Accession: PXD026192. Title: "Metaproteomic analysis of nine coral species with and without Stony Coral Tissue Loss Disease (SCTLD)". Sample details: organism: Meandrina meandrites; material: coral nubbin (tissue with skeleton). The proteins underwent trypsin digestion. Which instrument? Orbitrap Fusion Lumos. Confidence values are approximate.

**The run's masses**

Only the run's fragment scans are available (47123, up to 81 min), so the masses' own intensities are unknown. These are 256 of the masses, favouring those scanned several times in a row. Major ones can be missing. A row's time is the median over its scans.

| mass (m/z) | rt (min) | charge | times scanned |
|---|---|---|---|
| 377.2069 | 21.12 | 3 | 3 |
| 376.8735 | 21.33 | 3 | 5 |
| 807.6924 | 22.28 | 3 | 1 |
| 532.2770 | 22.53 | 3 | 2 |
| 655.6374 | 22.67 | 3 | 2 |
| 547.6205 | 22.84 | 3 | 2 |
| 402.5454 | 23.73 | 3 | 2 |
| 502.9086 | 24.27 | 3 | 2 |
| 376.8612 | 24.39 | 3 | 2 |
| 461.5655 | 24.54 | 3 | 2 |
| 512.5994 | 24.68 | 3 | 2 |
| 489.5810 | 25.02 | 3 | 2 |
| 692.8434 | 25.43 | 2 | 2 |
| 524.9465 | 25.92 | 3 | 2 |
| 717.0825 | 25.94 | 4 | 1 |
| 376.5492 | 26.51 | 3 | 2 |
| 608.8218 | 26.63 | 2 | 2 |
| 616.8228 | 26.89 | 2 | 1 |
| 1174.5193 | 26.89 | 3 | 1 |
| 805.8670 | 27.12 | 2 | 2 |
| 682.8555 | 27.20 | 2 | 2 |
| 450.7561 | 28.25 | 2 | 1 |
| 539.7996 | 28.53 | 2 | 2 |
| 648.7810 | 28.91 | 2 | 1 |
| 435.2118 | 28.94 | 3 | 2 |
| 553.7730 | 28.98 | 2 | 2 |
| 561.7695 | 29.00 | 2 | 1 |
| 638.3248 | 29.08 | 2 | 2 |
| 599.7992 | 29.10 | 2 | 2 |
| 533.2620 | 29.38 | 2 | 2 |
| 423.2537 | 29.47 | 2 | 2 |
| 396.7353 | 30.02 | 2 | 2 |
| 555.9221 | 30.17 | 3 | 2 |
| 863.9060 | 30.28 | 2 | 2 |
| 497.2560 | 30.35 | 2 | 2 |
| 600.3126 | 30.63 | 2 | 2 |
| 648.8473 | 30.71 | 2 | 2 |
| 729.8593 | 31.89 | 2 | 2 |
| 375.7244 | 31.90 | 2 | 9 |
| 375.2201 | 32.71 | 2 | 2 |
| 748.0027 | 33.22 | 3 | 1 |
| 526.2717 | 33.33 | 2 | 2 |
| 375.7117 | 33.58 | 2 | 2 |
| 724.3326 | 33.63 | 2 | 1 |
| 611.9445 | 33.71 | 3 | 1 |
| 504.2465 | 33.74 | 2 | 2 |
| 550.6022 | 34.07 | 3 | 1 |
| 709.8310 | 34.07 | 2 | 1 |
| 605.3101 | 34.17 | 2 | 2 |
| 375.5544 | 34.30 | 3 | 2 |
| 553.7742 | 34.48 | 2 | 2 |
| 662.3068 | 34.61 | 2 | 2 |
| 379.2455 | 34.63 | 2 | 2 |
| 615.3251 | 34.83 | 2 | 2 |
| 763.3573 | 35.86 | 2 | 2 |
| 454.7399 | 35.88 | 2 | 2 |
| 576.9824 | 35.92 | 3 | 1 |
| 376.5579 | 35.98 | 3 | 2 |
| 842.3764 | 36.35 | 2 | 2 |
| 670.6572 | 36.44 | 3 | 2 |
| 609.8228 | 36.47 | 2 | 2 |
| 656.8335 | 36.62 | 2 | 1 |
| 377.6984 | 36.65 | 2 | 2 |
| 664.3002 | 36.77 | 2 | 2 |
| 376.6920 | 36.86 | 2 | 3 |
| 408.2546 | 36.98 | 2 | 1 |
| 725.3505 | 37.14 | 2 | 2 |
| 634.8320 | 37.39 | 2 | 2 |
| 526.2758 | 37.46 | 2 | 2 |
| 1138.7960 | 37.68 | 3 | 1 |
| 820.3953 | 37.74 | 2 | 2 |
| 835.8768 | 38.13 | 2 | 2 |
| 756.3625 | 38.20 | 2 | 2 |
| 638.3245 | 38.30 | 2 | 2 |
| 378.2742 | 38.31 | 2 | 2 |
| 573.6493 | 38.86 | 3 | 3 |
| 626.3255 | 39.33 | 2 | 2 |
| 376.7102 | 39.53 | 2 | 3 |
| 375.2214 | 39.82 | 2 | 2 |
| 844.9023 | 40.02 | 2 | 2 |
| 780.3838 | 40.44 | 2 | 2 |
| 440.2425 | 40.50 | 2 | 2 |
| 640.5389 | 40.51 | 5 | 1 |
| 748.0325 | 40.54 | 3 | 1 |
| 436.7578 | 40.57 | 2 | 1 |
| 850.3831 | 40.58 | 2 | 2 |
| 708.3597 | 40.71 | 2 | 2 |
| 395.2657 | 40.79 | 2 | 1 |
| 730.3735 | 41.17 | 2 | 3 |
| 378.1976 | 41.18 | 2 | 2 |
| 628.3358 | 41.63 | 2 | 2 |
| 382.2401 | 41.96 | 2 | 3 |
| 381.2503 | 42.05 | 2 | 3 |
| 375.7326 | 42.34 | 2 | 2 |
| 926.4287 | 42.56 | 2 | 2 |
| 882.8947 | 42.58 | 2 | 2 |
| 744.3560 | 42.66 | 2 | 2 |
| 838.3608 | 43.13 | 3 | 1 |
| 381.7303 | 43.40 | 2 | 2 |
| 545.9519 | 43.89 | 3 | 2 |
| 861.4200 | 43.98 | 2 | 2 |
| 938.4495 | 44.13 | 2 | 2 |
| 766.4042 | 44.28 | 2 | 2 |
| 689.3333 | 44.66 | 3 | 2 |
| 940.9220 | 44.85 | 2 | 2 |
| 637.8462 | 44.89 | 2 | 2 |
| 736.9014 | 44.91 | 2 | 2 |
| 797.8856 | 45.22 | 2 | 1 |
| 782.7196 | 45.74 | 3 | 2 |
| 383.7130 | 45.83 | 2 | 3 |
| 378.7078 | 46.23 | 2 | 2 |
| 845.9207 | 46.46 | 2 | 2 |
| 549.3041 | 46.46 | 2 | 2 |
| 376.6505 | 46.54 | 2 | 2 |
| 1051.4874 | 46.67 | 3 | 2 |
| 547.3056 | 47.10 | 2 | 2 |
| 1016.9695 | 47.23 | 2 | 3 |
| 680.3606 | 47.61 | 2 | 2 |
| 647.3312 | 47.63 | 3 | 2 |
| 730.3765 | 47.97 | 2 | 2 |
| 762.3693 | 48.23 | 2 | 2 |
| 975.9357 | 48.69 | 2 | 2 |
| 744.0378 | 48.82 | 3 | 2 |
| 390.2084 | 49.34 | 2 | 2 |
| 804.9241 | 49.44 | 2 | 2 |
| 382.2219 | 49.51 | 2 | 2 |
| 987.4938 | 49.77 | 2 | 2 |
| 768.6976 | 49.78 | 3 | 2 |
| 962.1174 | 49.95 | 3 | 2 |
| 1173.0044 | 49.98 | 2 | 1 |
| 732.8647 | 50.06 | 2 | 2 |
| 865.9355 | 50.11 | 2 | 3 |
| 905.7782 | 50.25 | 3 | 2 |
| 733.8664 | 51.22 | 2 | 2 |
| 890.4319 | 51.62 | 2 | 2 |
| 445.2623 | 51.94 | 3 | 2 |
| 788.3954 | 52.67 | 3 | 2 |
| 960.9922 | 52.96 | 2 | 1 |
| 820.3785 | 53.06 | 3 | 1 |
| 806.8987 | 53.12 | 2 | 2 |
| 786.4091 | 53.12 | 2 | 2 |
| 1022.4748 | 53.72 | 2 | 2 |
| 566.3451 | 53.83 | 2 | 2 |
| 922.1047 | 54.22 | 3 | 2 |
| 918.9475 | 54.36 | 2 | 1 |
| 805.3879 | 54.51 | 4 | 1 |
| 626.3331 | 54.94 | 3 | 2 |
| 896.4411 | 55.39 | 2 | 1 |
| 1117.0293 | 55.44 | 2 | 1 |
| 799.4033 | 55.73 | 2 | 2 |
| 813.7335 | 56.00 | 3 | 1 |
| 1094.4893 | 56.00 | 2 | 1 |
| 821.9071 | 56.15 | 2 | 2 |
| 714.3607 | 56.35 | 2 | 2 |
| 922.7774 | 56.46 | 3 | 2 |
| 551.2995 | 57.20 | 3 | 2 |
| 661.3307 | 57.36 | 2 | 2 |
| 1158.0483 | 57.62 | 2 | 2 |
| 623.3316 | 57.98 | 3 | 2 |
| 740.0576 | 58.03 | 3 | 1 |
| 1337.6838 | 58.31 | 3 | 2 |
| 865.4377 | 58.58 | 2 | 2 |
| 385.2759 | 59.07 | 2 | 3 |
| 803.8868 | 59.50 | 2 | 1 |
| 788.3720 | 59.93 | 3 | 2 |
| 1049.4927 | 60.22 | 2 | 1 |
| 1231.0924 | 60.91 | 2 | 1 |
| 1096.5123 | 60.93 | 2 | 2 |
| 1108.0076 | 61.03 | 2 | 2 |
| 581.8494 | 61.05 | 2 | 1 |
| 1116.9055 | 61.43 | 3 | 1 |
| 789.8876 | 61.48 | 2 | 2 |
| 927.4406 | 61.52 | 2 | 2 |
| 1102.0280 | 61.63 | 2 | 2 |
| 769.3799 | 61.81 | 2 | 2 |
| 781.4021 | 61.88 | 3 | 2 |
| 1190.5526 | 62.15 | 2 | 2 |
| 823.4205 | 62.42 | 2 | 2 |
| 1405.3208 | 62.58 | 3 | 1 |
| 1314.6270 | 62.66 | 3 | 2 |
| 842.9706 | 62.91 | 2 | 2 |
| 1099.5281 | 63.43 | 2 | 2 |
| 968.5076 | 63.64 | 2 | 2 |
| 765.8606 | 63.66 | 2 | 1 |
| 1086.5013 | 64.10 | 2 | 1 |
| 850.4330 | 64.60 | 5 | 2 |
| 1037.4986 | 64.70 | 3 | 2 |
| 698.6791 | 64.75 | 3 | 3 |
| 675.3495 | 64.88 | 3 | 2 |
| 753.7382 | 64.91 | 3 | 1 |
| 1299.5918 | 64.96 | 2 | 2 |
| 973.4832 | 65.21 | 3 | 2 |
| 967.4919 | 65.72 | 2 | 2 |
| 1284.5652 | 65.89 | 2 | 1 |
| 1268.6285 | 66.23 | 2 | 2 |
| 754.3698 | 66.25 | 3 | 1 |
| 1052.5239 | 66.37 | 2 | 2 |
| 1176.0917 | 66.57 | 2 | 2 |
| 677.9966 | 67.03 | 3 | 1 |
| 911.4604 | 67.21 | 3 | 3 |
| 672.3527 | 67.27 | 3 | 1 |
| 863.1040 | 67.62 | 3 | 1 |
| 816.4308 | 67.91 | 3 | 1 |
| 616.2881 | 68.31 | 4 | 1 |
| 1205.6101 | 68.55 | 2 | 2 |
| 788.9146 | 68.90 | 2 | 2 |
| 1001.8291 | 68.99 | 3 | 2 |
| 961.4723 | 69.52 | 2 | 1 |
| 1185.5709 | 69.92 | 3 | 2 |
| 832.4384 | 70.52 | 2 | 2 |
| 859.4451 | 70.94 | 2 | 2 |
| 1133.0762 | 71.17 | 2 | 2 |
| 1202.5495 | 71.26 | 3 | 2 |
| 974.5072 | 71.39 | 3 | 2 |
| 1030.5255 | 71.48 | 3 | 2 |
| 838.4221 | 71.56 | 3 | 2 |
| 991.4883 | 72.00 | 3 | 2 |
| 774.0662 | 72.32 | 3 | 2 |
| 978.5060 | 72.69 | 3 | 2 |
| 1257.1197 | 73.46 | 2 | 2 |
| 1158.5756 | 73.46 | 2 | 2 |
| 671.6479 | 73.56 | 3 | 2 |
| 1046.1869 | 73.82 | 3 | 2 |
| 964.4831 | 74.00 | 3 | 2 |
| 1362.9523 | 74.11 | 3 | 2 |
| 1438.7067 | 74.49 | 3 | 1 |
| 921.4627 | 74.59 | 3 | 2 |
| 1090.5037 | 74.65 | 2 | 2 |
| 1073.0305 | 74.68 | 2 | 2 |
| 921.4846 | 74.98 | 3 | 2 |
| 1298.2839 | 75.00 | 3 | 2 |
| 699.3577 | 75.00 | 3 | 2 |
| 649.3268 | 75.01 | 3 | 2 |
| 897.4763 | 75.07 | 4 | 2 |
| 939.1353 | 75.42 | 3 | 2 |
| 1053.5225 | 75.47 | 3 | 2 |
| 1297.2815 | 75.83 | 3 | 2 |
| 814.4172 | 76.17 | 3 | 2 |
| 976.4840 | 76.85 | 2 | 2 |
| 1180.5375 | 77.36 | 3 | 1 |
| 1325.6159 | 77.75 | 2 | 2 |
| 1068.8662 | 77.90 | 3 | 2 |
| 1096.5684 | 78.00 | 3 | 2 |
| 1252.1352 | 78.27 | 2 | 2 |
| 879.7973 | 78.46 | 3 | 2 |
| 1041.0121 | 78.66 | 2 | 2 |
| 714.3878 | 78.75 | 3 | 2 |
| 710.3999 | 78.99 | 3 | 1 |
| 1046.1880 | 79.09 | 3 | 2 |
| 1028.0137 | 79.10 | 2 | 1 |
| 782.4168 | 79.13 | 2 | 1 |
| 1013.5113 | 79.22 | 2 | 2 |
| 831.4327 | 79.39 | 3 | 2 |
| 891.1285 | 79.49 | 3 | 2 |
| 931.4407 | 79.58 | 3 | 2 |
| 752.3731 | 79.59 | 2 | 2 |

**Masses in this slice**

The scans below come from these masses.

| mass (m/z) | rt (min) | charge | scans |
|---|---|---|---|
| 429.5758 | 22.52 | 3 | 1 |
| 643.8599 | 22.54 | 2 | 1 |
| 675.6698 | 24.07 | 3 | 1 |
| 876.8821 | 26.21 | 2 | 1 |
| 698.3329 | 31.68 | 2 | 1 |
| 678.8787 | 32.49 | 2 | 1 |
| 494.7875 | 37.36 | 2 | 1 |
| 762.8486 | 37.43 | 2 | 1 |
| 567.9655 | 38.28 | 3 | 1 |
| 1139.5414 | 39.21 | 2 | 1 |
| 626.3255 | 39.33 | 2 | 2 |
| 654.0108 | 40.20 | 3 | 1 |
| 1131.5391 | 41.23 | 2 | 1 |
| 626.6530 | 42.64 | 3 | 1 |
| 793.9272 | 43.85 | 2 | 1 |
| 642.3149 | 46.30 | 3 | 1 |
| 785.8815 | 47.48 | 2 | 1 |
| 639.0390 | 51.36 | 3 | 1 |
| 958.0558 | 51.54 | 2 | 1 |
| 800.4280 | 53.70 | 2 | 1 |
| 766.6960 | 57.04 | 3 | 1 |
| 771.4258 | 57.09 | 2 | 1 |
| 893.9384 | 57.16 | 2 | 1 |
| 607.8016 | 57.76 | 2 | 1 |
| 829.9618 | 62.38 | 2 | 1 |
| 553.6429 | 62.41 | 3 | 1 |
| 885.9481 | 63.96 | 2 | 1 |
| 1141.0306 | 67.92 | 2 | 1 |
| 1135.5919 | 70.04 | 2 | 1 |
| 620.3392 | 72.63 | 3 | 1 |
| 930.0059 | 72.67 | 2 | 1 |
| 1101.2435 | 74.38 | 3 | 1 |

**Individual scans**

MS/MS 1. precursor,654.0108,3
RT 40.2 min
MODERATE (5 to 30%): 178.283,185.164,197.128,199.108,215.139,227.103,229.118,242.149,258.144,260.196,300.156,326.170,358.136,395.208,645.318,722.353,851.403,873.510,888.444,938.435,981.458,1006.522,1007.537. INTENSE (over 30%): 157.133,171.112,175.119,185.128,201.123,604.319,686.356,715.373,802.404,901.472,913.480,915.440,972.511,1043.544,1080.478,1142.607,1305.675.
Marked peaks: {"y6": 715.373, "y7 +S": 802.404, "y8 +V": 901.472, "y9 +A": 972.511, "y10 +A": 1043.544, "y11 +V": 1142.607, "y12 +Y": 1305.675, "y16++": 888.444, "b2 +AL": 185.128, "b3 +D": 300.156, "y2-H2O": 258.144, "a2": 157.133, "internal-VA": 171.112, "internal-LD-CO": 201.123, "internal-LD": 229.118, "internal-QL": 242.149, "internal-DNQ": 358.136}
Peptide matches:
- ALDNQLYVAAVSPARDEK, probability 99%

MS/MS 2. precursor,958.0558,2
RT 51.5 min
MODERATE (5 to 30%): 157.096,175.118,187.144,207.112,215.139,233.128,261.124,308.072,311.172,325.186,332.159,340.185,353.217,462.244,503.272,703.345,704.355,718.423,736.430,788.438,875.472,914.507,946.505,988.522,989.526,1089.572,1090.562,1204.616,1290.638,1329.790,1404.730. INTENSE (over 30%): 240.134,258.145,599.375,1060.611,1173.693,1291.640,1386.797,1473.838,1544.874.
Marked peaks: {"y5": 599.375, "y6 +H": 736.430, "y9 +PNI": 1060.611, "y10 +L": 1173.693, "y12 +GV": 1329.790, "y13 +G": 1386.797, "y14 +S": 1473.838, "y15 +A": 1544.874, "b2 +GV": 157.096, "b3 +T": 258.145, "y6-H2O": 718.423, "b3-H2O": 240.134, "b4-H2O": 353.217, "internal-TI-CO": 187.144, "internal-TI": 215.139, "internal-LPN": 325.186, "internal-PEL": 340.185, "internal-PNIH": 462.244}
Peptide matches:
- GVTIASGGVLPNIHPELLK, probability 99%

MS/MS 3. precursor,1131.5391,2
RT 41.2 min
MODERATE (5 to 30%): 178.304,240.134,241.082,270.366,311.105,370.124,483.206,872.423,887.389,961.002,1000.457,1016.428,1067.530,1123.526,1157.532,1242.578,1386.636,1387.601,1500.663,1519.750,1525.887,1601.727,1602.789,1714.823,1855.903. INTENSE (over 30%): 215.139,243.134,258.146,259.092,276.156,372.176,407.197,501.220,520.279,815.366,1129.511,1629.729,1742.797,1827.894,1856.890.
Marked peaks: {"y2 +EK": 276.156, "y3 +M": 407.197, "y4 +L": 520.279, "y12": 1519.750, "b2 +LE": 243.134, "b3 +E": 372.176, "b4 +E": 501.220, "b9": 1157.532, "b11 +TQ": 1386.636, "b12 +N": 1500.663, "b13 +E": 1629.729, "b13++": 815.366, "b14 +L": 1742.797, "b15 +L": 1855.903, "y2-H2O": 258.146, "y14-H2O++": 872.423, "b4-H2O": 483.206, "a2": 215.139, "a13": 1601.727, "a14": 1714.823, "a15": 1827.894, "internal-EE-H2O": 241.082, "internal-EE": 259.092}
Peptide matches:
- LEEELEEERTQNELLMEK, probability 99%

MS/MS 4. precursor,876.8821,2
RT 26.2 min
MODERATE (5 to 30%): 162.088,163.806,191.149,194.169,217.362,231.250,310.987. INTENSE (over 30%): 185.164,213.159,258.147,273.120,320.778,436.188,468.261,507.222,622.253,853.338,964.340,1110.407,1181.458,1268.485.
Marked peaks: nothing assigned
Peptide matches: none found

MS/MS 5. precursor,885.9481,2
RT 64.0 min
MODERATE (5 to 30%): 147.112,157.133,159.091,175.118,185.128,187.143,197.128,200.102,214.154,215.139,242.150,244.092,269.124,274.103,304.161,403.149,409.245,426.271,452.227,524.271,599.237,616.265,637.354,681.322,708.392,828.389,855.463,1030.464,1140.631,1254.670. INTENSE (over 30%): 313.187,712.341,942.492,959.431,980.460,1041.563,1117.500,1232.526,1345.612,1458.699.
Marked peaks: {"y1 +R": 175.118, "y2 +E": 304.161, "y5 +TFE": 681.322, "y6 +F": 828.389, "y7 +M": 959.431, "y8 +A": 1030.464, "y9 +S": 1117.500, "y10 +D": 1232.526, "y11 +L": 1345.612, "y12 +L": 1458.699, "b2 +LA": 185.128, "b3 +Q": 313.187, "b4 +L": 426.271, "b4-NH3": 409.245, "b6-NH3": 637.354, "a2": 157.133, "internal-AQ": 200.102, "internal-QL-CO": 214.154, "internal-QL": 242.150, "internal-DSA": 274.103}
Peptide matches:
- LAQLLDSAMFTFEER, probability 90%

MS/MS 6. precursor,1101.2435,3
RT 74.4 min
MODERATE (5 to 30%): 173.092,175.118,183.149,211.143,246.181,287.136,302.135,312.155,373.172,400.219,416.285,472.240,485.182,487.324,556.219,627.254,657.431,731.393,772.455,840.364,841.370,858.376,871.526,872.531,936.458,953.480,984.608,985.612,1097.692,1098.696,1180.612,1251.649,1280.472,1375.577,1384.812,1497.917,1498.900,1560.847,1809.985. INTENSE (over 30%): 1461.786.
Marked peaks: {"y4": 416.285, "y5 +A": 487.324, "y7 +AV": 657.431, "y8 +D": 772.455, "y9 +V": 871.526, "y10 +I": 984.608, "y11 +L": 1097.692, "y9 isotope": 872.531, "y10 isotope": 985.612, "y11 isotope": 1098.696}
Peptide matches:
- EGM[+15.9949]GQAANVTNDTALDTVITNALIVDAVAGVIK via the M+1 peak, probability 45%
- EGM[+15.9949]GQAANVTNDTALDTVITN[+0.9840]ALIVDAVAGVIK, probability 10%
The extra dalton could be deamidation or an isotope peak.

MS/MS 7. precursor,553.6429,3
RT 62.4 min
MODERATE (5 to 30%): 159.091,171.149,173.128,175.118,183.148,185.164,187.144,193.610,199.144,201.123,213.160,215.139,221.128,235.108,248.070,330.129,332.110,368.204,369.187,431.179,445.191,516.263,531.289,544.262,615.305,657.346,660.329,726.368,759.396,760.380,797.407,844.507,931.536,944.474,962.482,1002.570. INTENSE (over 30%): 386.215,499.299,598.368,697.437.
Marked peaks: {"y1 +R": 175.118, "y3 +PN": 386.215, "y3++": 193.610, "y4 +L": 499.299, "y5 +V": 598.368, "y6 +V": 697.437, "y7 +F": 844.507, "y8 +S": 931.536, "y9 +A": 1002.570, "b2 +IT": 215.139, "b4 +DD": 445.191, "b5 +V": 544.262, "b6 +I": 657.346, "b9 +ASF": 962.482, "y3-H2O": 368.204, "y3-NH3": 369.187, "b8-H2O": 797.407, "b9-H2O": 944.474, "a2": 187.144, "a5": 516.263, "internal-VV-CO": 171.149, "internal-VI-CO": 185.164, "internal-VV": 199.144, "internal-VI": 213.160, "internal-SF": 235.108, "internal-DDV": 330.129, "internal-TDD": 332.110, "internal-TDDV": 431.179}
Peptide matches:
- ITDDVIASFVVLPNR, probability 99%

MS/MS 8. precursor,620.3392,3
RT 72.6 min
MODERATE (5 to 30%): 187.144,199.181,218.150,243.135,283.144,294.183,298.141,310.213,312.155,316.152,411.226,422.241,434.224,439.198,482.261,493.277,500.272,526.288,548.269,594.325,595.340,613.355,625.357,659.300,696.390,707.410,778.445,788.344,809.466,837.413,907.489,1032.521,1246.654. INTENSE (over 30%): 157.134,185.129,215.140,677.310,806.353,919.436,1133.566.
Marked peaks: {"y2 +AK": 218.150, "y4 +SE": 434.224, "y5 +N": 548.269, "y6 +E": 677.310, "y7 +E": 806.353, "y8 +I": 919.436, "y9 +I": 1032.521, "y10 +T": 1133.566, "y11 +I": 1246.654, "b2 +AI": 185.129, "b5 +VDT": 500.272, "b6 +I": 613.355, "y6-H2O": 659.300, "y7-H2O": 788.344, "b5-H2O": 482.261, "b6-H2O": 595.340, "a2": 157.134, "internal-TI-CO": 187.144, "internal-TI": 215.140, "internal-IE": 243.135, "internal-VDT-H2O": 298.141, "internal-VDT": 316.152}
Peptide matches:
- AIVDTIITIIEENSEAK, probability 99%

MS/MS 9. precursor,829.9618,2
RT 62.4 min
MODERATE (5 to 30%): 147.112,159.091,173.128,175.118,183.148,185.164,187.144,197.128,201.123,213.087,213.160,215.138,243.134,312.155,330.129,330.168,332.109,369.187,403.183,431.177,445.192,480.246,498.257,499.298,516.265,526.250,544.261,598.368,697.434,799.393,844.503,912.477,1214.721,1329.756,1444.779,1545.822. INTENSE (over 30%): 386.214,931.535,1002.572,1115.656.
Same neutral mass as scan 7, at another charge and at about the same time. Recurring here: that scan's y1, y3, y4, y5, y6, y7, y8 and y9.
Marked peaks: {"y1 +R": 175.118, "y3 +PN": 386.214, "y4 +L": 499.298, "y5 +V": 598.368, "y6 +V": 697.434, "y7 +F": 844.503, "y8 +S": 931.535, "y9 +A": 1002.572, "y10 +I": 1115.656, "y11 +V": 1214.721, "y12 +D": 1329.756, "y13 +D": 1444.779, "y14 +T": 1545.822, "b2 +IT": 215.138, "b3 +D": 330.168, "b4 +D": 445.192, "b5 +V": 544.261, "y3-NH3": 369.187, "b2-H2O": 197.128, "b3-H2O": 312.155, "b5-H2O": 526.250, "a2": 187.144, "a5": 516.265, "internal-VI-CO": 185.164, "internal-VI": 213.160, "internal-DDV": 330.129, "internal-TDD": 332.109, "internal-TDDV": 431.177}
Peptide matches:
- ITDDVIASFVVLPNR, probability 99%

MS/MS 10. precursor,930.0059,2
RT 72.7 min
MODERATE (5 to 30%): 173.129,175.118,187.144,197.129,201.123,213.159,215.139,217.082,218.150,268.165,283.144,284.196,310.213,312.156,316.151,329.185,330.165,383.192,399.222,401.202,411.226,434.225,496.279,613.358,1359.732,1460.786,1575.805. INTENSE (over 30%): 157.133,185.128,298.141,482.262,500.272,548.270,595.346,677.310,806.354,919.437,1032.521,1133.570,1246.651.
The same neutral mass as scan 8, in a different charge state and at about the same time. Shared peaks include that scan's y4, y5, y6, y7, y8, y9, y10 and y11.
Marked peaks: {"y2 +AK": 218.150, "y4 +SE": 434.225, "y5 +N": 548.270, "y6 +E": 677.310, "y7 +E": 806.354, "y8 +I": 919.437, "y9 +I": 1032.521, "y10 +T": 1133.570, "y11 +I": 1246.651, "y12 +I": 1359.732, "y13 +T": 1460.786, "y14 +D": 1575.805, "b2 +AI": 185.128, "b3 +V": 284.196, "b4 +D": 399.222, "b5 +T": 500.272, "b6 +I": 613.358, "y2-NH3": 201.123, "y3-H2O": 329.185, "y3-NH3": 330.165, "b5-H2O": 482.262, "b6-H2O": 595.346, "a2": 157.133, "internal-TI-CO": 187.144, "internal-TI-H2O": 197.129, "internal-IV": 213.159, "internal-TI": 215.139, "internal-DT": 217.082, "internal-VDT-H2O": 298.141, "internal-VDT": 316.151}
Peptide matches:
- AIVDTIITIIEENSEAK, probability 99%

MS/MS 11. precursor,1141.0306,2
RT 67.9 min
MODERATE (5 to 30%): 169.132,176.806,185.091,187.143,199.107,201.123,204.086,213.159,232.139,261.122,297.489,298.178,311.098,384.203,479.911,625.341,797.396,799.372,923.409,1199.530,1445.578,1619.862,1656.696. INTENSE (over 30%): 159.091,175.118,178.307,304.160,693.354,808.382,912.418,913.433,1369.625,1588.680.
Marked peaks: {"y1 +R": 175.118, "y2 +E": 304.160, "y5 +FIE": 693.354, "y6 +D": 808.382, "y7 +D": 923.409, "y9 +FE": 1199.530, "y11 +GI": 1369.625, "y14 +GDD": 1656.696, "b5": 625.341, "b7 +GD": 797.396, "b8 +D": 912.418, "b14": 1588.680}
Peptide matches:
- [-17.0265]-QLPFRGDDGIFEDDFIEER, probability 99%

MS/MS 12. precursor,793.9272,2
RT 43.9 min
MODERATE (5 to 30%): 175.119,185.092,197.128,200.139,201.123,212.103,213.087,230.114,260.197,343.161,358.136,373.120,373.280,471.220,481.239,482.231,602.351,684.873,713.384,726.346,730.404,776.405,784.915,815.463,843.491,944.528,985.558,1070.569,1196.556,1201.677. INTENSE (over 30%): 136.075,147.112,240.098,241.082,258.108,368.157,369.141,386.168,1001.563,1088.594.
Marked peaks: {"y1 +K": 147.112, "y2 +L": 260.197, "y3 +I": 373.280, "y5 +ND": 602.351, "y6 +Q": 730.404, "y7 +I": 843.491, "y9 +GT": 1001.563, "y10 +S": 1088.594, "y11 +L": 1201.677, "b2 +QE": 258.108, "b3 +Q": 386.168, "y6-NH3": 713.384, "b2-H2O": 240.098, "b2-NH3": 241.082, "b3-H2O": 368.157, "b3-NH3": 369.141, "b4-H2O": 481.239, "b7-H2O": 726.346, "b11-H2O": 1196.556, "a2": 230.114, "p-H2O++": 784.915, "internal-LS": 201.123, "internal-NDI": 343.161, "internal-QND": 358.136, "internal-IQND": 471.220}
Peptide matches:
- QEQLSGTIQNDILK, probability 99%

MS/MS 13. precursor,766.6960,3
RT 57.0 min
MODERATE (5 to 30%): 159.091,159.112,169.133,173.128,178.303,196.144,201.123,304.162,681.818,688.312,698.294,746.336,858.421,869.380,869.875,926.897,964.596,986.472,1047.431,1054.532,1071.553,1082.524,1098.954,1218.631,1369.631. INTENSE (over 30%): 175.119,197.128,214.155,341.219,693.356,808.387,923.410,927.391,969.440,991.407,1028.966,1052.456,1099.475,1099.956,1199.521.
Compared with scan 11, this peptide measures about 17.02 Da heavier. Recurring here: that scan's y1, y2, y5, y6, y7, y9 and y11.
Marked peaks: {"y1 +R": 175.119, "y2 +E": 304.162, "y5 +FIE": 693.356, "y6 +D": 808.387, "y7 +D": 923.410, "y8 +E": 1052.456, "y9 +F": 1199.521, "y11 +GI": 1369.631, "y17++": 1028.966, "b9": 986.472, "b9-NH3": 969.440, "b10-NH3": 1082.524, "a2": 214.155}
Peptide matches:
- QLPFRGDDGIFEDDFIEER, probability 99%

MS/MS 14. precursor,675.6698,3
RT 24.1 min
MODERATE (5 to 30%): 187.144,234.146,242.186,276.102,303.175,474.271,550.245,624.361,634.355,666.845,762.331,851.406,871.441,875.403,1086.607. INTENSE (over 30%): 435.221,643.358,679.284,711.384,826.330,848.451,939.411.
Marked peaks: {"y2 +SK": 234.146, "y4 +SN": 435.221, "y5 +D": 550.245, "y6 +E": 679.284, "y7 +M[+15.9949]": 826.330, "y8 +L": 939.411, "b2 +LK": 242.186, "b7": 871.441, "y7-CH4SO": 762.331}
Peptide matches:
- LKKQEEDLTLM[+15.9949]EDSNSK via the M+1 peak, probability 99%

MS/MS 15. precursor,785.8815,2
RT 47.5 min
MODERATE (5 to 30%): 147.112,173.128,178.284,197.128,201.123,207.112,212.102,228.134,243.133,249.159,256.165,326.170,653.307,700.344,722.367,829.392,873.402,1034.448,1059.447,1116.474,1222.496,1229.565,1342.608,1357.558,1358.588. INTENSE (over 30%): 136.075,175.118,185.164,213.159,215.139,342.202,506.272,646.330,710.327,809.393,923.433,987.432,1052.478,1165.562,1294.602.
Marked peaks: {"y1 +R": 175.118, "y4 +PFS": 506.272, "y5 +M[+15.9949]": 653.307, "y6 +G": 710.327, "y8 +NY": 987.432, "y9 +E": 1116.474, "y10 +L": 1229.565, "b2 +VI": 213.159, "b3 +E": 342.202, "y6-CH4SO": 646.330, "y7-CH4SO": 809.393, "y8-CH4SO": 923.433, "y9-CH4SO": 1052.478, "y10-CH4SO": 1165.562, "y11-CH4SO": 1294.602, "a2": 185.164, "internal-IE-CO": 215.139, "internal-IE": 243.133, "imm(Y)": 136.075}
Peptide matches:
- VIELENYGM[+15.9949]PFSR, probability 99%

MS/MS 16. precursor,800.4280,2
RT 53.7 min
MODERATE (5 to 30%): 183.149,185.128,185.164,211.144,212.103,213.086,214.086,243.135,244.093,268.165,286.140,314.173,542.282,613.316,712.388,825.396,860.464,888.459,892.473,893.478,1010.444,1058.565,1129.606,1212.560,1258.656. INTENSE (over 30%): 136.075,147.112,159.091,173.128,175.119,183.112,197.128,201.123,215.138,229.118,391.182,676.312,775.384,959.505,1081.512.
Marked peaks: {"y3 +KDE": 391.182, "y6 +GEV": 676.312, "y7 +V": 775.384, "y8 +I": 888.459, "y9 +A": 959.505, "y10 +V": 1058.565, "y11 +A": 1129.606, "y12 +E": 1258.656, "b2 +VE": 229.118, "b5 +IEA": 542.282, "b7 +VA": 712.388, "a2": 201.123, "internal-VGE": 286.140, "internal-IEA": 314.173}
Peptide matches:
- VEIEAVAIVGEVKDE, probability 99%

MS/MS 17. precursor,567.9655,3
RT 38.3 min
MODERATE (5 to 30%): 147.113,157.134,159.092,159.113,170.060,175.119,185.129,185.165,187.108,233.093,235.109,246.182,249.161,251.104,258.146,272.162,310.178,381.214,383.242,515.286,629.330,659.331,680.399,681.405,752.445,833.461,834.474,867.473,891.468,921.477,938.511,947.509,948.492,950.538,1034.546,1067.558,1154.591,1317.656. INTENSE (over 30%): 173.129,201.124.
Marked peaks: {"y1 +K": 147.113, "y2 +V": 246.182, "y3 +H": 383.242, "y6 +NAL": 681.405, "y7 +A": 752.445, "y8 +D": 867.473, "y9 +A": 938.511, "y10 +E": 1067.558, "y11 +S": 1154.591, "y12 +Y": 1317.656, "y12++": 659.331, "b2 +TV": 201.124, "b3 +A": 272.162, "y9-NH3": 921.477, "a2": 173.129, "internal-AI-CO": 157.134, "internal-AI": 185.129, "internal-YS-H2O": 233.093, "internal-YS": 251.104}
Peptide matches:
- TVAIYSEADANALHVK, probability 99%

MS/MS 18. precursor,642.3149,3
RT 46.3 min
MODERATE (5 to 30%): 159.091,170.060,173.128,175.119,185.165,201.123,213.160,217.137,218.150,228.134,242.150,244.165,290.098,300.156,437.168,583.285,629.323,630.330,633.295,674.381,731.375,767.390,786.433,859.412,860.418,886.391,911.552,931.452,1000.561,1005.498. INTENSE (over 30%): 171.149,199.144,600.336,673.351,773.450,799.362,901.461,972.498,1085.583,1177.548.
Marked peaks: {"y2 +AK": 218.150, "y7": 767.390, "y9 +TH": 1005.498, "y11 +GD": 1177.548, "b2 +VV": 199.144, "y2-NH3": 201.123, "a2": 171.149, "internal-SSD": 290.098, "internal-SSDF": 437.168}
Peptide matches:
- VVSSDFIGDTHSSIFDAK, probability 85%

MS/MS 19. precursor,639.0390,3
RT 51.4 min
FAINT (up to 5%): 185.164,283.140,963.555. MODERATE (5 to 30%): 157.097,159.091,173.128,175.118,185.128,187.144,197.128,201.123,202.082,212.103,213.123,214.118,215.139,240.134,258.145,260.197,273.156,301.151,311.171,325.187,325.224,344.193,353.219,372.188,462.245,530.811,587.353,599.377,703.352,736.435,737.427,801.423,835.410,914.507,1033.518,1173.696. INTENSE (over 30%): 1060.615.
The same neutral mass as scan 2, at another charge and at about the same time. The peaks in common include that scan's b2, b3, y5, y6, y9 and y10.
Marked peaks: {"y2 +LK": 260.197, "y3++ +L": 187.144, "y5 +PE": 599.377, "y6 +H": 736.435, "y8 +NI": 963.555, "y9 +P": 1060.615, "y9++": 530.811, "y10 +L": 1173.696, "y10++": 587.353, "y14++": 737.427, "b2 +GV": 157.097, "b3 +T": 258.145, "b3-H2O": 240.134, "b4-H2O": 353.219, "internal-VT-CO": 173.128, "internal-IA": 185.128, "internal-TI-H2O": 197.128, "internal-VT": 201.123, "internal-SGG": 202.082, "internal-PN": 212.103, "internal-GGV": 214.118, "internal-TI": 215.139, "internal-SGGV": 301.151, "internal-LPN": 325.187, "internal-PNIH": 462.245}
Peptide matches:
- GVTIASGGVLPNIHPELLK, probability 99%

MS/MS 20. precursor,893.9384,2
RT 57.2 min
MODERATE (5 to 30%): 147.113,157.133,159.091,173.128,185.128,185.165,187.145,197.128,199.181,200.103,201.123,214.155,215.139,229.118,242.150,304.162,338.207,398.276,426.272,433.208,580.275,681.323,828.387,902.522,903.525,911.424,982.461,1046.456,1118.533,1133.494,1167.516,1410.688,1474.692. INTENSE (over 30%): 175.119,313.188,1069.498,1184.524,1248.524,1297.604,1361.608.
Relative to scan 5, this peptide measures about 15.98 Da heavier. Recurring here: that scan's b2, b3, b4, y1, y2, y5 and y6. Moved by the same mass: that scan's y8 to 1046.456, y9 to 1133.494, y10 to 1248.524, y11 to 1361.608, y12 to 1474.692.
Marked peaks: {"y1 +R": 175.119, "y2 +E": 304.162, "y3 +E": 433.208, "y4 +F": 580.275, "y5 +T": 681.323, "y6 +F": 828.387, "y8 +AM[+15.9949]": 1046.456, "y9 +S": 1133.494, "y10 +D": 1248.524, "y11 +L": 1361.608, "y12 +L": 1474.692, "b2 +LA": 185.128, "b3 +Q": 313.188, "b4 +L": 426.272, "y7-CH4SO": 911.424, "y8-CH4SO": 982.461, "y9-CH4SO": 1069.498, "y10-CH4SO": 1184.524, "y11-CH4SO": 1297.604, "y12-CH4SO": 1410.688, "a2": 157.133, "a4": 398.276, "internal-AQ": 200.103, "internal-LD-CO": 201.123, "internal-QL-CO": 214.155, "internal-LD": 229.118, "internal-QL": 242.150}
Peptide matches:
- LAQLLDSAM[+15.9949]FTFEER, probability 99%

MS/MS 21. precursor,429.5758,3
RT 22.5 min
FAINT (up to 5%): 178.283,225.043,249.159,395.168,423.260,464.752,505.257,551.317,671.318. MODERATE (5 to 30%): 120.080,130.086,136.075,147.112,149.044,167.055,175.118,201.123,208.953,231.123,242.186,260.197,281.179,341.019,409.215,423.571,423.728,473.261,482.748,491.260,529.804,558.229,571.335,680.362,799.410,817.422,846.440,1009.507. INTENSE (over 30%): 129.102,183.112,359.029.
Marked peaks: {"y1 +K": 147.112, "y2 +I": 260.197, "y3 +Y": 423.260, "y4 +Q": 551.317, "y5 +E": 680.362, "y6 +H": 817.422, "y6++": 409.215, "y7++ +K": 473.261, "y8++ +L": 529.804, "y1-H2O": 129.102, "y1-NH3": 130.086, "y2-H2O": 242.186, "y6-H2O": 799.410, "y7-NH3++": 464.752, "b7-H2O": 846.440, "b7-H2O++": 423.728, "b8-H2O": 1009.507, "b8-H2O++": 505.257, "a2": 201.123, "p-H2O+++": 423.571, "internal-HEQ": 395.168, "internal-HEQY": 558.229, "imm(Y)": 136.075}
Peptide matches:
- EVLKHEQYIK, probability 99%

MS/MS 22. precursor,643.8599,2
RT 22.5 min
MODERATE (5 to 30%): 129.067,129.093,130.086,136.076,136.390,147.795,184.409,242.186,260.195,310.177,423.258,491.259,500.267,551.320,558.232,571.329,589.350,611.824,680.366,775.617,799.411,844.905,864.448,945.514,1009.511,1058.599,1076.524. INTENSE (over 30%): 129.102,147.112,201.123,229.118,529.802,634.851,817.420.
The same neutral mass as scan 21, in a different charge state and at about the same time. Recurring here: that scan's y1, y2, y3, y4, y5, y6 and y8++.
Marked peaks: {"y1 +K": 147.112, "y2 +I": 260.195, "y3 +Y": 423.258, "y4 +Q": 551.320, "y5 +E": 680.366, "y6 +H": 817.420, "y7 +K": 945.514, "y8 +L": 1058.599, "y8++": 529.802, "b2 +EV": 229.118, "b7": 864.448, "y1-H2O": 129.102, "y1-NH3": 130.086, "y2-H2O": 242.186, "y6-H2O": 799.411, "b5-H2O": 589.350, "b8-H2O": 1009.511, "a2": 201.123, "p-H2O++": 634.851, "internal-HEQY": 558.232, "imm(Y)": 136.076}
Peptide matches:
- EVLKHEQYIK, probability 99%

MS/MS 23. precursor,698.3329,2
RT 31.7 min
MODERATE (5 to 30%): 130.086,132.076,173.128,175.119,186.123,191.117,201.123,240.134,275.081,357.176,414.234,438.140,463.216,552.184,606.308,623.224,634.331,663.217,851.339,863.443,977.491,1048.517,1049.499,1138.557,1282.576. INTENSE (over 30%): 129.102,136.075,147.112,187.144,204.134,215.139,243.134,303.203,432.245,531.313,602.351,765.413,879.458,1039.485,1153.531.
Marked peaks: {"y1 +K": 147.112, "y2 +G": 204.134, "y3 +V": 303.203, "y4 +E": 432.245, "y5 +V": 531.313, "y6 +A": 602.351, "y7 +Y": 765.413, "y8 +N": 879.458, "y9 +C[+57.0215]": 1039.485, "y10 +N": 1153.531, "y11 +E": 1282.576, "b2 +LE": 243.134, "b3 +N": 357.176, "y1-H2O": 129.102, "y1-NH3": 130.086, "y2-H2O": 186.123, "y4-H2O": 414.234, "a2": 215.139, "internal-NC[+57.0215]": 275.081, "internal-C[+57.0215]NY": 438.140, "internal-YAVE": 463.216, "internal-NC[+57.0215]NY": 552.184, "imm(Y)": 136.075}
Peptide matches:
- LENC[+57.0215]NYAVEVGK, probability 99%

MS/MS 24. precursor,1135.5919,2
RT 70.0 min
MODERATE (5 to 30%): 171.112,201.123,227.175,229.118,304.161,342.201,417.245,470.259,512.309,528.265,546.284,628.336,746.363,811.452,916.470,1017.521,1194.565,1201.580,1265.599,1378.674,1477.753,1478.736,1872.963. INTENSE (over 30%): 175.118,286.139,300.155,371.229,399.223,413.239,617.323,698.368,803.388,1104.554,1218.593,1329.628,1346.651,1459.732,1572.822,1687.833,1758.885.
Marked peaks: {"y1 +R": 175.118, "y2 +E": 304.161, "y3 +I": 417.245, "y4 +E": 546.284, "y5 +A": 617.323, "y6 +E": 746.363, "y7 +G": 803.388, "y8 +L": 916.470, "y9 +T": 1017.521, "y10 +S": 1104.554, "y11 +N": 1218.593, "y12 +Q": 1346.651, "y13 +I": 1459.732, "y14 +I": 1572.822, "y15 +D": 1687.833, "y16 +A": 1758.885, "b2 +AV": 171.112, "b3 +D": 286.139, "b4 +I": 399.223, "b5 +L": 512.309, "b7 +AD": 698.368, "b8 +I": 811.452, "y11-NH3": 1201.580, "y12-NH3": 1329.628, "a4": 371.229, "internal-DI-CO": 201.123, "internal-IL": 227.175, "internal-DI": 229.118, "internal-LAD": 300.155, "internal-DIL": 342.201, "internal-DILA": 413.239, "internal-DIIQ": 470.259}
Peptide matches:
- AVDILADIIQNSTLGEAEIER, probability 90%

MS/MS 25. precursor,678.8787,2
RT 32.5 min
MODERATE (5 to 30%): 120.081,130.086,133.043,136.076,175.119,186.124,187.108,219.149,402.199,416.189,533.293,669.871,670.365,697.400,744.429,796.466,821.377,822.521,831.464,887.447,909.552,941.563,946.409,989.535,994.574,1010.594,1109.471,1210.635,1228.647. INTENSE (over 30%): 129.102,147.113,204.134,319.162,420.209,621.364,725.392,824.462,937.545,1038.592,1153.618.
Marked peaks: {"y1 +K": 147.113, "y4 +SAD": 420.209, "y5 +L": 533.293, "y11": 1228.647, "b6": 725.392, "b7 +V": 824.462, "b8 +L": 937.545, "b11 +SAD": 1210.635, "y1-H2O": 129.102, "y1-NH3": 130.086, "y4-H2O": 402.199, "a6": 697.400, "a7": 796.466, "a8": 909.552, "p-H2O++": 669.871, "p-NH3++": 670.365}
Peptide matches:
- KDPDRLVLSADK, probability 90%

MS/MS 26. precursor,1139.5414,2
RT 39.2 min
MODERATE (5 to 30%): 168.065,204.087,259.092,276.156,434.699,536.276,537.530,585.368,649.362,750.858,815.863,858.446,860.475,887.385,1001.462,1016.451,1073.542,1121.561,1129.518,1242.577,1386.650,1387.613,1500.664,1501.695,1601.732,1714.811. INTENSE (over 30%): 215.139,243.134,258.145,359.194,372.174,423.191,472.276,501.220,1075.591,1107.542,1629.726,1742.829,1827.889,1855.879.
Against scan 3, this peptide measures about 16.00 Da heavier. Shared peaks include scan 3's b3, b4, b11, b12, b13, b14, b15 and y2. Shifted by that mass: that scan's y3 to 423.191, y4 to 536.276.
Marked peaks: {"y2 +EK": 276.156, "y3 +M[+15.9949]": 423.191, "y4 +L": 536.276, "y5 +L": 649.362, "y9": 1121.561, "b2 +LE": 243.134, "b3 +E": 372.174, "b4 +E": 501.220, "b11": 1386.650, "b12 +N": 1500.664, "b12++": 750.858, "b13 +E": 1629.726, "b14 +L": 1742.829, "b15 +L": 1855.879, "y2-H2O": 258.145, "y3-CH4SO": 359.194, "y4-CH4SO": 472.276, "a2": 215.139, "a13": 1601.732, "a14": 1714.811, "a15": 1827.889, "p-CH4SO++": 1107.542, "internal-EE": 259.092}
Peptide matches:
- LEEELEEERTQNELLM[+15.9949]EK, probability 99%

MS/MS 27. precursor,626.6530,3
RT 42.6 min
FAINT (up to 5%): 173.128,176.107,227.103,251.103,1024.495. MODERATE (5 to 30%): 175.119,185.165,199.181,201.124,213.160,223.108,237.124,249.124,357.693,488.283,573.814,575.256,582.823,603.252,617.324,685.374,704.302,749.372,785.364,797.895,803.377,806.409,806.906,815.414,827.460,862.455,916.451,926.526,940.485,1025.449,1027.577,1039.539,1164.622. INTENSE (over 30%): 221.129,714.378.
Marked peaks: {"y1 +R": 175.119, "y4 +ALE": 488.283, "y5 +E": 617.324, "y6 +P": 714.378, "y6++": 357.693, "y7 +L": 827.460, "y8 +V": 926.526, "y9 +T": 1027.577, "y10++ +H": 582.823, "y14++": 815.414, "b2 +TF": 249.124, "y10-H2O++": 573.814, "y14-H2O++": 806.409, "y14-NH3++": 806.906, "a2": 221.129, "internal-TV-CO": 173.128, "internal-VL-CO": 185.165, "internal-TV": 201.124, "internal-VL": 213.160, "internal-SY-CO": 223.108, "internal-PE": 227.103, "internal-SY": 251.103}
Peptide matches:
- TFSYTNHTVLPEALER, probability 99%

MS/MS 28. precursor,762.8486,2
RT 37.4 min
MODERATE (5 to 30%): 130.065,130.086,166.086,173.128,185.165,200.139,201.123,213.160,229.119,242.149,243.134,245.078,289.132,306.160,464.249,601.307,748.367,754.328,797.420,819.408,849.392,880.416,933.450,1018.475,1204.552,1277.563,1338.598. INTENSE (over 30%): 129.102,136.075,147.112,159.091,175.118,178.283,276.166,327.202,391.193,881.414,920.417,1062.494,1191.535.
Marked peaks: {"y1 +R": 175.118, "y2 +T": 276.166, "y4 +TS": 464.249, "y5 +H": 601.307, "y6 +F": 748.367, "y7 +A": 819.408, "y8 +N": 933.450, "y9 +E": 1062.494, "y10 +E": 1191.535, "y11 +F": 1338.598, "a2": 306.160, "p-NH3++": 754.328, "imm(W)": 159.091}
Peptide matches:
- WFEENAFHTSTR, probability 99%

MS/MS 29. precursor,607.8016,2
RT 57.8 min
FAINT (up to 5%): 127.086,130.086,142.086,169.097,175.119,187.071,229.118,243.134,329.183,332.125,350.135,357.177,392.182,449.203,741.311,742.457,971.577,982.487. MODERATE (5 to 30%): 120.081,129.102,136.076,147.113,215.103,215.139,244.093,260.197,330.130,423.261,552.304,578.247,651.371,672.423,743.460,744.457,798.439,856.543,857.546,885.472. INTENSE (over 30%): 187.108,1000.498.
Marked peaks: {"y1 +K": 147.113, "y2 +L": 260.197, "y3 +Y": 423.261, "y5 +ID": 651.371, "y6 +F": 798.439, "y7 +S": 885.472, "y8 +D": 1000.498, "b2 +DV": 215.103, "b3 +D": 330.130, "y1-H2O": 129.102, "y1-NH3": 130.086, "y8-H2O": 982.487, "a2": 187.108, "internal-ID": 229.118, "internal-DSF-H2O": 332.125, "internal-DSF": 350.135, "internal-IDY": 392.182, "internal-VDSF": 449.203, "imm(F)": 120.081, "imm(Y)": 136.076}
Peptide matches:
- DVDSFIDYLK, probability 99%

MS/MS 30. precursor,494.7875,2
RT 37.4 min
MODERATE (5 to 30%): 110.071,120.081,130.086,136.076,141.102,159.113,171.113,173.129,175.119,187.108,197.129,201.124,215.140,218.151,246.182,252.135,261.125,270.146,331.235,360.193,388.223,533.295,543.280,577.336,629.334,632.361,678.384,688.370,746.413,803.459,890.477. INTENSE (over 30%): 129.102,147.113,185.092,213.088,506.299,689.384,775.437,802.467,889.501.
Marked peaks: {"y1 +K": 147.113, "y2 +A": 218.151, "y3 +L": 331.235, "y5 +SD": 533.295, "y6 +V": 632.361, "y7 +G": 689.384, "y8 +L": 802.467, "y9 +S": 889.501, "b2 +VS": 187.108, "y1-H2O": 129.102, "y1-NH3": 130.086, "y2-NH3": 201.124, "a2": 159.113}
Peptide matches:
- VSLGVSDLAK, probability 99%

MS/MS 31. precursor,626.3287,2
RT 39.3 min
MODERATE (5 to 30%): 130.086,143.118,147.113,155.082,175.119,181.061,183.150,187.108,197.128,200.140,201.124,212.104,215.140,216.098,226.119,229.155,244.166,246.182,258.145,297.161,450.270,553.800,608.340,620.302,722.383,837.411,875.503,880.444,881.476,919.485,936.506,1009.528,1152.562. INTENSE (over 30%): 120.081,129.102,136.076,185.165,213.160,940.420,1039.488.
Marked peaks: {"y1 +K": 147.113, "y2 +V": 246.182, "y4 +GF": 450.270, "y6 +GT": 608.340, "y7 +N": 722.383, "y8 +D": 837.411, "y9 +C": 940.420, "y10 +V": 1039.488, "y11 +L": 1152.562, "b2 +VL": 213.160, "y1-H2O": 129.102, "y1-NH3": 130.086, "y2-NH3": 229.155, "a2": 185.165, "internal-GTG": 216.098, "imm(F)": 120.081}
Peptide matches:
- VLVCDNGTGFVK, probability 90%

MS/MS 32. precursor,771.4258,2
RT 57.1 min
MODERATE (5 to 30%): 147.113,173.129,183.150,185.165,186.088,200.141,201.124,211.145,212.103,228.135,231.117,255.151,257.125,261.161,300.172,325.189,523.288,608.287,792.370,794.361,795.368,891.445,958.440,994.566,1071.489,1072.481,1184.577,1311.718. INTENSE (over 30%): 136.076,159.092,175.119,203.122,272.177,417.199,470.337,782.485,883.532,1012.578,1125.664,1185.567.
Marked peaks: {"y1 +K": 147.113, "y4 +PLL": 470.337, "y7 +PTN": 782.485, "y8 +T": 883.532, "y9 +E": 1012.578, "y10 +I": 1125.664, "b2 +MV": 231.117, "b3 +W": 417.199, "y9-H2O": 994.566, "a2": 203.122, "internal-PL-CO": 183.150, "internal-PL": 211.145, "internal-NP": 212.103, "internal-WI-CO": 272.177, "internal-WI": 300.172, "internal-NPL": 325.189, "internal-PTNPL": 523.288, "imm(W)": 159.092}
Peptide matches:
- MVWIETPTNPLLK, probability 99%

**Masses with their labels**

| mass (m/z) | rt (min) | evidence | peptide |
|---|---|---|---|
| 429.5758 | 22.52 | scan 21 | EVLKHEQYIK |
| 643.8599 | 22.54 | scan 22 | EVLKHEQYIK |
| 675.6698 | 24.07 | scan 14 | LKKQEEDLTLM[+15.9949]EDSNSK via the M+1 peak |
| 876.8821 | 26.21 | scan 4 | unlabelled |
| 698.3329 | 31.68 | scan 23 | LENC[+57.0215]NYAVEVGK |
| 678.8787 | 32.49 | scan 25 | KDPDRLVLSADK |
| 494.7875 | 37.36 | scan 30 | VSLGVSDLAK |
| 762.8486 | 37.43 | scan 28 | WFEENAFHTSTR |
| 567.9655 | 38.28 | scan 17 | TVAIYSEADANALHVK |
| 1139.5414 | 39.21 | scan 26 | LEEELEEERTQNELLM[+15.9949]EK |
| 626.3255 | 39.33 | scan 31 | VLVCDNGTGFVK |
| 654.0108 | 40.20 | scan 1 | ALDNQLYVAAVSPARDEK |
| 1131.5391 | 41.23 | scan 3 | LEEELEEERTQNELLMEK |
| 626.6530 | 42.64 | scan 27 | TFSYTNHTVLPEALER |
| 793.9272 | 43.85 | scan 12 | QEQLSGTIQNDILK |
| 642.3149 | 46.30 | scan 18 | VVSSDFIGDTHSSIFDAK |
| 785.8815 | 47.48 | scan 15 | VIELENYGM[+15.9949]PFSR |
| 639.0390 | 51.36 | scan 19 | GVTIASGGVLPNIHPELLK |
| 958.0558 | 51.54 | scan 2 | GVTIASGGVLPNIHPELLK |
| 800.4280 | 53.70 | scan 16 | VEIEAVAIVGEVKDE |
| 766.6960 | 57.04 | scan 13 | QLPFRGDDGIFEDDFIEER |
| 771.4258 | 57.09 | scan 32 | MVWIETPTNPLLK |
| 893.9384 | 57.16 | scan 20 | LAQLLDSAM[+15.9949]FTFEER |
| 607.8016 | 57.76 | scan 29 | DVDSFIDYLK |
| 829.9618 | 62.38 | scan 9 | ITDDVIASFVVLPNR |
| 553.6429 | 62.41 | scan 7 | ITDDVIASFVVLPNR |
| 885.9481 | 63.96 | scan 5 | LAQLLDSAMFTFEER |
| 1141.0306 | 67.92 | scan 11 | [-17.0265]-QLPFRGDDGIFEDDFIEER |
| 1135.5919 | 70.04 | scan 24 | AVDILADIIQNSTLGEAEIER |
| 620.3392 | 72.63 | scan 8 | AIVDTIITIIEENSEAK |
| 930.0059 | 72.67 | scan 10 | AIVDTIITIIEENSEAK |
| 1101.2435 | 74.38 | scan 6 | EGM[+15.9949]GQAANVTNDTALDTVITNALIVDAVAGVIK via the M+1 peak (only a guess) |